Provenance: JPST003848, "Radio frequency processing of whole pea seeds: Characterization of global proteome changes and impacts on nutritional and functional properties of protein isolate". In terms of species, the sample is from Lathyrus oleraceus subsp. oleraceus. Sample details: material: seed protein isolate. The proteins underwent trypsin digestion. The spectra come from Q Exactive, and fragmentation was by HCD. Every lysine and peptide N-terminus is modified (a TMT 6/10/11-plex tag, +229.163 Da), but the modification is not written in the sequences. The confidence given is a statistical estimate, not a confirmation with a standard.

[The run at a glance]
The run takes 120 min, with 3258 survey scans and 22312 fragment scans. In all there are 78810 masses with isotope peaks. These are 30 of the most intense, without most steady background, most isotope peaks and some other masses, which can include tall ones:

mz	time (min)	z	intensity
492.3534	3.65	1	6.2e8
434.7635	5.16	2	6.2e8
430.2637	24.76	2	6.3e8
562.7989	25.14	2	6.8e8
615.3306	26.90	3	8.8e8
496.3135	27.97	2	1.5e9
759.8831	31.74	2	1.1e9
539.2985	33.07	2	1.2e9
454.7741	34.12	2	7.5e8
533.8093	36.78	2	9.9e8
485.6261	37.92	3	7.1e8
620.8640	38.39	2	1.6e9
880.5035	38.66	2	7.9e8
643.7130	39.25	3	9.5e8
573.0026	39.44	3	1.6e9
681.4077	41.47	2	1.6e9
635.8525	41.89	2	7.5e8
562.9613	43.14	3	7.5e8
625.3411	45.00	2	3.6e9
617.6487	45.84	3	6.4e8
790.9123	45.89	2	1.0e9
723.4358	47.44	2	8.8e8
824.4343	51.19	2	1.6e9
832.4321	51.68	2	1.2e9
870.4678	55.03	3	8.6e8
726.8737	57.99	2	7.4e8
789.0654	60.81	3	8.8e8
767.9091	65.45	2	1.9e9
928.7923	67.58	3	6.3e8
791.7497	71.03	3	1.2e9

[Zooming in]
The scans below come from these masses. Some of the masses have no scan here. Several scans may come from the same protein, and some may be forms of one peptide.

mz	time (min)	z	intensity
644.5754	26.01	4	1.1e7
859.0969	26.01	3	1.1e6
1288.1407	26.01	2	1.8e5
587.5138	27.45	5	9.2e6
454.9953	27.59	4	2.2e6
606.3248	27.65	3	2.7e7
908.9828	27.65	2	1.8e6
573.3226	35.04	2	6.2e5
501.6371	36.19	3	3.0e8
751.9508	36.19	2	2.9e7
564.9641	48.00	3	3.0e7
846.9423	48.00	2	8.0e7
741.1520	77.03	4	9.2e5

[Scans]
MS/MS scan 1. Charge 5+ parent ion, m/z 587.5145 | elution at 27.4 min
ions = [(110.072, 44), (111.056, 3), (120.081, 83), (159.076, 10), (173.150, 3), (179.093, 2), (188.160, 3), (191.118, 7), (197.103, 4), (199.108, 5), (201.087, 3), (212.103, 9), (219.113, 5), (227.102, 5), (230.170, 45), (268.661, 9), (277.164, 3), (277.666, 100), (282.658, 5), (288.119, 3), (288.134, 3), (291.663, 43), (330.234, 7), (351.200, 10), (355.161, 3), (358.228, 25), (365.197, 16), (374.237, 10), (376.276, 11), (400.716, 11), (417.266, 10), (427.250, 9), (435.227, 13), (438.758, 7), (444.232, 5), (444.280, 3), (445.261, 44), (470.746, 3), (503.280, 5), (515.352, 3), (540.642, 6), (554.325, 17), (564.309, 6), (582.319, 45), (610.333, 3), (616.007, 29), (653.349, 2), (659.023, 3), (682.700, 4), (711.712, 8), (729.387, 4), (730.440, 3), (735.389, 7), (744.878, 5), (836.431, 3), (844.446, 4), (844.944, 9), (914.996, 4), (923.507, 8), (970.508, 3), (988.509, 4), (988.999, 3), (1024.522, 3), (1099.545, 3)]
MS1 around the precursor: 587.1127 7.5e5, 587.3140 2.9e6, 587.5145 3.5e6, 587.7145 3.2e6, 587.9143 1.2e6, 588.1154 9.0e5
Match: QSHFASAEPEQKEEESQRK at M+1 - 99%
Interpreted peaks:
ion	m/z
imm F	120.081
cleaved tag	230.170
b3	582.319
b2	445.261
imm H	110.072
b3 2+	291.663
y11 3+	616.007
b1	358.228
a3	554.325
b4 2+	365.197
b6-H2O 2+	435.227
y1	376.276
b5 2+	400.716
a2	417.266
y4 2+	374.237
int AS	159.076
b2-H2O	427.250
y14 3+	711.712
y11 2+	923.507
a1	330.234
y5 2+	438.758
y15 3+	735.389
int FA-CO	191.118
b3-H2O	564.309
y9 3+	540.642
y6 2+	503.280
int EP	227.102
b3-H2O 2+	282.658
int EP-CO	199.108
int FA	219.113
b6 2+	444.232
b4	729.387
y13 3+	682.700
y11-NH3 2+	914.996
int SAE	288.119
int AE	201.087
b7-H2O 2+	470.746
int PEQ	355.161
y4-NH3	730.440
y12 3+	659.023
y2-NH3	515.352
int PEQKEE	970.508

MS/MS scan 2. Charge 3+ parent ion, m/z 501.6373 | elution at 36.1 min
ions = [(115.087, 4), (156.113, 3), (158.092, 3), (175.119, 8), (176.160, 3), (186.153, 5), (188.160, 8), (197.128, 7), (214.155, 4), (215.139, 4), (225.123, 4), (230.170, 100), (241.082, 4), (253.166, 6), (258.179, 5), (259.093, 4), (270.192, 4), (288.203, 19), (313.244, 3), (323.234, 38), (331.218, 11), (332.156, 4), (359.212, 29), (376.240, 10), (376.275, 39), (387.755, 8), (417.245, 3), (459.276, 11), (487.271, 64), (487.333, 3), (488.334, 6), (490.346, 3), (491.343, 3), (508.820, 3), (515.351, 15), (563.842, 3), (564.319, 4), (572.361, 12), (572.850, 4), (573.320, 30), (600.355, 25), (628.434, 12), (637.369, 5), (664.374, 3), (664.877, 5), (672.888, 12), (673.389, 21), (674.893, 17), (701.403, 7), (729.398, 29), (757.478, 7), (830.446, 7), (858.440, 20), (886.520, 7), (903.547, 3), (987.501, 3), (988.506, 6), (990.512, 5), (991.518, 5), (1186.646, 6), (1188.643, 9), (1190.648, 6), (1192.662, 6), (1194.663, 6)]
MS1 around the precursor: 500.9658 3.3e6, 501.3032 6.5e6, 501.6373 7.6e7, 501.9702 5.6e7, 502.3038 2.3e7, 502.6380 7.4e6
Match: EQIEELRK - 99%
Interpreted peaks:
ion	m/z
cleaved tag	230.170
b2	487.271
y1	376.275
y3 2+	323.234
b1	359.212
b4	729.398
b3	600.355
b5	858.440
y2-NH3	515.351
a3	572.361
y3-NH3	628.434
a1	331.218
a2	459.276
y4 2+	387.755
a5	830.446
y4-NH3	757.478
a4	701.403
y5-NH3	886.520
y2-NH3 2+	258.179
int EE-H2O	241.082
y7 2+	572.850
int LR	270.192
b7 2+	564.319
int EE	259.093
y5	903.547
y7-H2O 2+	563.842
y6 2+	508.820

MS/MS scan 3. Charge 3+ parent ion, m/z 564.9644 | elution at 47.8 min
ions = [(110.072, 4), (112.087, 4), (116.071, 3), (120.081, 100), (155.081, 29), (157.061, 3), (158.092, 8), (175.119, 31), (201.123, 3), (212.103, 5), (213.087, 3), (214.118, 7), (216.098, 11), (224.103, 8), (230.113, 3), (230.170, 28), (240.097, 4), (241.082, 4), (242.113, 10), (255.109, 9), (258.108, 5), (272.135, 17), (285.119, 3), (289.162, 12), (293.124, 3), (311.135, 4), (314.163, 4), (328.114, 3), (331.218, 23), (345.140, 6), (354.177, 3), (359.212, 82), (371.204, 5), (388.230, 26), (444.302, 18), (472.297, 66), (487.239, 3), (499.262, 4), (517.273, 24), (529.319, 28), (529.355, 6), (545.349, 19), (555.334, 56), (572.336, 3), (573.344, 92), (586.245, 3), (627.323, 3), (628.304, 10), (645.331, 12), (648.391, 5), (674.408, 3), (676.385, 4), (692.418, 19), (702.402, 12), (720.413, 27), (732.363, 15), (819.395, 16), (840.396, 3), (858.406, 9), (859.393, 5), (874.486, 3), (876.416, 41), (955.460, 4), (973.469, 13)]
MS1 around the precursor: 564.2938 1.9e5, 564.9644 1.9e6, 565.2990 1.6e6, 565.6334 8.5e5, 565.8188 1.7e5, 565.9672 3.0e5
Match: ELTFPGSSQEVNR - 99%
Interpreted peaks:
ion	m/z
imm F	120.081
b3	573.344
b1	359.212
b2	472.297
b3-H2O	555.334
y8	876.416
y1	175.119
int PG	155.081
cleaved tag	230.170
b4	720.413
y3	388.230
y4	517.273
a1	331.218
a4	692.418
a3	545.349
a2	444.302
y2-NH3	272.135
y7	819.395
y6	732.363
y9	973.469
y5	645.331
y2	289.162
b4-H2O	702.402
int SQ	216.098
int PGS	242.113
y5-NH3	628.304
y8-H2O	858.406
int PGS-H2O	224.103
y1-NH3	158.092
int VN	214.118
int SQE	345.140
int QE	258.108
y8-NH3	859.393
y3-NH3	371.204
imm R-NH3	112.087
y4-H2O	499.262
int QE-H2O	240.097
y5-H2O 2+	314.163
y9-H2O	955.460
y5-H2O	627.323
y9 2+	487.239
b6	874.486
int QE-CO	230.113
int PGSSQE	586.245

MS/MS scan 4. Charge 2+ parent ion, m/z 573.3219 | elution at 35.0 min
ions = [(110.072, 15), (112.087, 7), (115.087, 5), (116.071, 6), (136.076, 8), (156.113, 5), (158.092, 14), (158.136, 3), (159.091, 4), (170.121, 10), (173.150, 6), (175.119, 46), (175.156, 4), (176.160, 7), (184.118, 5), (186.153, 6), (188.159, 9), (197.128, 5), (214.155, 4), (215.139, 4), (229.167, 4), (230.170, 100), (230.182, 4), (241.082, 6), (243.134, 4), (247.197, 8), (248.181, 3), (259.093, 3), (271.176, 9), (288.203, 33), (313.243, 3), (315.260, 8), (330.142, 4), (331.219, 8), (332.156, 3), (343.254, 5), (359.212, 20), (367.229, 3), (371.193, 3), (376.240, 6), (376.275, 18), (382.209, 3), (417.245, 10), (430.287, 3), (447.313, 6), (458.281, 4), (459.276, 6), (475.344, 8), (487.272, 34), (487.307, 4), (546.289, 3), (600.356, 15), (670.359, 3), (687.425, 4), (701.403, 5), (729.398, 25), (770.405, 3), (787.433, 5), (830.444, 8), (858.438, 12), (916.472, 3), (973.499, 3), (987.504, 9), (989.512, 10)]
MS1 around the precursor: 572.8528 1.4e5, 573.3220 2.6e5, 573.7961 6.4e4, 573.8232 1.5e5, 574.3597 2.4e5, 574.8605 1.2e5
Against scan 2, this peptide measures about 357.26 Da lighter. Recurring here: scan 2's b1, b2, b3, b4 and b5. Moved by the same mass: scan 2's y5 to 546.289 (y4 here).
Match: EQIEELR - 99%
Interpreted peaks:
ion	m/z
cleaved tag	230.170
y1	175.119
b2	487.272
y2	288.203
b4	729.398
b1	359.212
b3	600.356
y1-NH3	158.092
b5	858.438
y3	417.245
y2-NH3	271.176
a5	830.444
a1	331.219
imm R-NH3	112.087
a2	459.276
y6	787.433
a4	701.403
int QIE	371.193
y4	546.289
y6-NH3	770.405

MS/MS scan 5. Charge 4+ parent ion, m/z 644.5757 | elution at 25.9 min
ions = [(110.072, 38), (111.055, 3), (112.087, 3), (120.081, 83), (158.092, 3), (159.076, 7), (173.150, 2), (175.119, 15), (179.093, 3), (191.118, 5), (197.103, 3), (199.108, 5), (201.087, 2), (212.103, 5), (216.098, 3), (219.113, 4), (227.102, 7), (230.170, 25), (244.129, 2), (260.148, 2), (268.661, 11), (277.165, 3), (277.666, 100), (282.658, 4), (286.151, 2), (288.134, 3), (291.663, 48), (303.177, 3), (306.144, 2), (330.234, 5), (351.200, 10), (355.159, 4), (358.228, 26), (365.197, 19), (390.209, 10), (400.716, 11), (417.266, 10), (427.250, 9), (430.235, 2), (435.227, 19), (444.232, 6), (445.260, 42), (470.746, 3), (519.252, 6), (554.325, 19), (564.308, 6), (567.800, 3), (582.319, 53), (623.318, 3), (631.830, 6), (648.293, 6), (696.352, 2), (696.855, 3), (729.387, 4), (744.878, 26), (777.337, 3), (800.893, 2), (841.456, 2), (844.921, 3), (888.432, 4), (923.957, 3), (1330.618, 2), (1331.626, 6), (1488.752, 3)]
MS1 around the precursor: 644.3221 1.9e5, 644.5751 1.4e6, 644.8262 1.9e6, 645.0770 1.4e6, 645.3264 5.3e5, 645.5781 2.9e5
Match: QSHFASAEPEQKEEESQR - 99%
Interpreted peaks:
ion	m/z
imm F	120.081
b3	582.319
b3 2+	291.663
b2	445.260
imm H	110.072
y10 2+	744.878
b1	358.228
cleaved tag	230.170
b4 2+	365.197
a3	554.325
b6-H2O 2+	435.227
y1	175.119
b5 2+	400.716
a2	417.266
y3	390.209
b2-H2O	427.250
int AS	159.076
int EP	227.102
b3-H2O	564.308
y8 2+	631.830
y4	519.252
y5	648.293
b6 2+	444.232
int EP-CO	199.108
a1	330.234
int FA-CO	191.118
b4	729.387
y13 2+	888.432
int PEQ	355.159
b3-H2O 2+	282.658
int FA	219.113
y14 2+	923.957
y8-NH3 2+	623.318
y6	777.337
int FAS-H2O	288.134
y10	1488.752
int SQ	216.098
y7 2+	567.800
b7-H2O 2+	470.746
y12 2+	844.921
y9 2+ isotope	696.855
imm R-NH3	112.087
y1-NH3	158.092
y2	303.177
y2-NH3	286.151
int AE	201.087
y9 2+	696.352
y11-NH3 2+	800.893
int PEQKE	841.456
int FAS	306.144

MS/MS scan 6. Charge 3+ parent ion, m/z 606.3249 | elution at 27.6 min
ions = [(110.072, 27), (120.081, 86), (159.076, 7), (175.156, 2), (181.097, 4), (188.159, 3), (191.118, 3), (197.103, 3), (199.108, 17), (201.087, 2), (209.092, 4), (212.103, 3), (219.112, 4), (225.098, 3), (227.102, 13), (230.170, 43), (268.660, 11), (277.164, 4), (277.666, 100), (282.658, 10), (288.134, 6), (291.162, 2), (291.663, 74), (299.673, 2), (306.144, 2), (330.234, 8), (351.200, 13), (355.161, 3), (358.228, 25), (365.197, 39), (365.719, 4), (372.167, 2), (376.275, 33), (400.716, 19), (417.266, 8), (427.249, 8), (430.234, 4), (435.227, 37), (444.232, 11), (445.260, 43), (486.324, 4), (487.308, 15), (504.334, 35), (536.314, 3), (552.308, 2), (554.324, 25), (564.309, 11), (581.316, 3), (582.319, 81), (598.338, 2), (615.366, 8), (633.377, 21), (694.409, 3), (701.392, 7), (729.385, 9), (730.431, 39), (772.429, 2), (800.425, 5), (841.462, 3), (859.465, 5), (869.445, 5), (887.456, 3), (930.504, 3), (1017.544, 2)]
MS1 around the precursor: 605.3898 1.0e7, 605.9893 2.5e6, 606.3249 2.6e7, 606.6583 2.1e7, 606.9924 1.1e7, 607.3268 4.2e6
Compared with scan 5, this peptide measures about 758.32 Da lighter. The peaks in common include that scan's b1, b2, b3, b3 2+, b4, b4 2+, b5 2+ and b6 2+. Shifted by that mass, divided by the ion's charge: that scan's y10 to 730.431 (y4 here), y10 2+ to 365.719 (y4 2+ here).
Match: QSHFASAEPEQK - 99%
Interpreted peaks:
ion	m/z
imm F	120.081
b3	582.319
b3 2+	291.663
b2	445.260
cleaved tag	230.170
y4	730.431
b4 2+	365.197
b6-H2O 2+	435.227
y2	504.334
y1	376.275
imm H	110.072
a3	554.324
b1	358.228
y3	633.377
b5 2+	400.716
int EP-CO	199.108
y2-NH3	487.308
int EP	227.102
b6 2+	444.232
b3-H2O	564.309
b3-H2O 2+	282.658
b4	729.385
y3-H2O	615.366
a2	417.266
a1	330.234
b2-H2O	427.249
int AS	159.076
a4	701.392
int FAS-H2O	288.134
b6-H2O	869.445
b5	800.425
y5	859.465
int EP-H2O	209.092
y4 2+	365.719
int FA	219.112
y2-H2O	486.324
int PEQ	355.161
int FA-CO	191.118
int SH	225.098
y5-H2O	841.462
y6	930.504
b6	887.456
int SH-CO	197.103
int AE	201.087
int FAS	306.144
a5	772.429
y7	1017.544
int SHF	372.167

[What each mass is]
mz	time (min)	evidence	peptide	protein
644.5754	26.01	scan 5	QSHFASAEPEQKEEESQR	CVCA
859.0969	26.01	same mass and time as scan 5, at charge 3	QSHFASAEPEQKEEESQR	CVCA
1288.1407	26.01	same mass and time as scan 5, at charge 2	QSHFASAEPEQKEEESQR	CVCA
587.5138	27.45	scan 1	QSHFASAEPEQKEEESQRK at M+1	CVCA
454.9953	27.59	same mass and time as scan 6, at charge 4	QSHFASAEPEQK	CVCA
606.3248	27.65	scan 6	QSHFASAEPEQK	CVCA
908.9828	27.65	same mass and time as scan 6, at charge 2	QSHFASAEPEQK	CVCA
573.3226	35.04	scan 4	EQIEELR	CVCA
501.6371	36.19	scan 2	EQIEELRK	CVCA
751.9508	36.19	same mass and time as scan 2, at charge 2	EQIEELRK	CVCA
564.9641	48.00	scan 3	ELTFPGSSQEVNR	CVCA
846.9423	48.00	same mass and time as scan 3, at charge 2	ELTFPGSSQEVNR	CVCA
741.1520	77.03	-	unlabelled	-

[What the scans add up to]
- Scans 1, 2, 3, 4, 5 and 6: 6 peptides of Convicilin (CVCA, P13915). These scans cover residues 346-353, 522-534 and 541-559 of its 571 residues.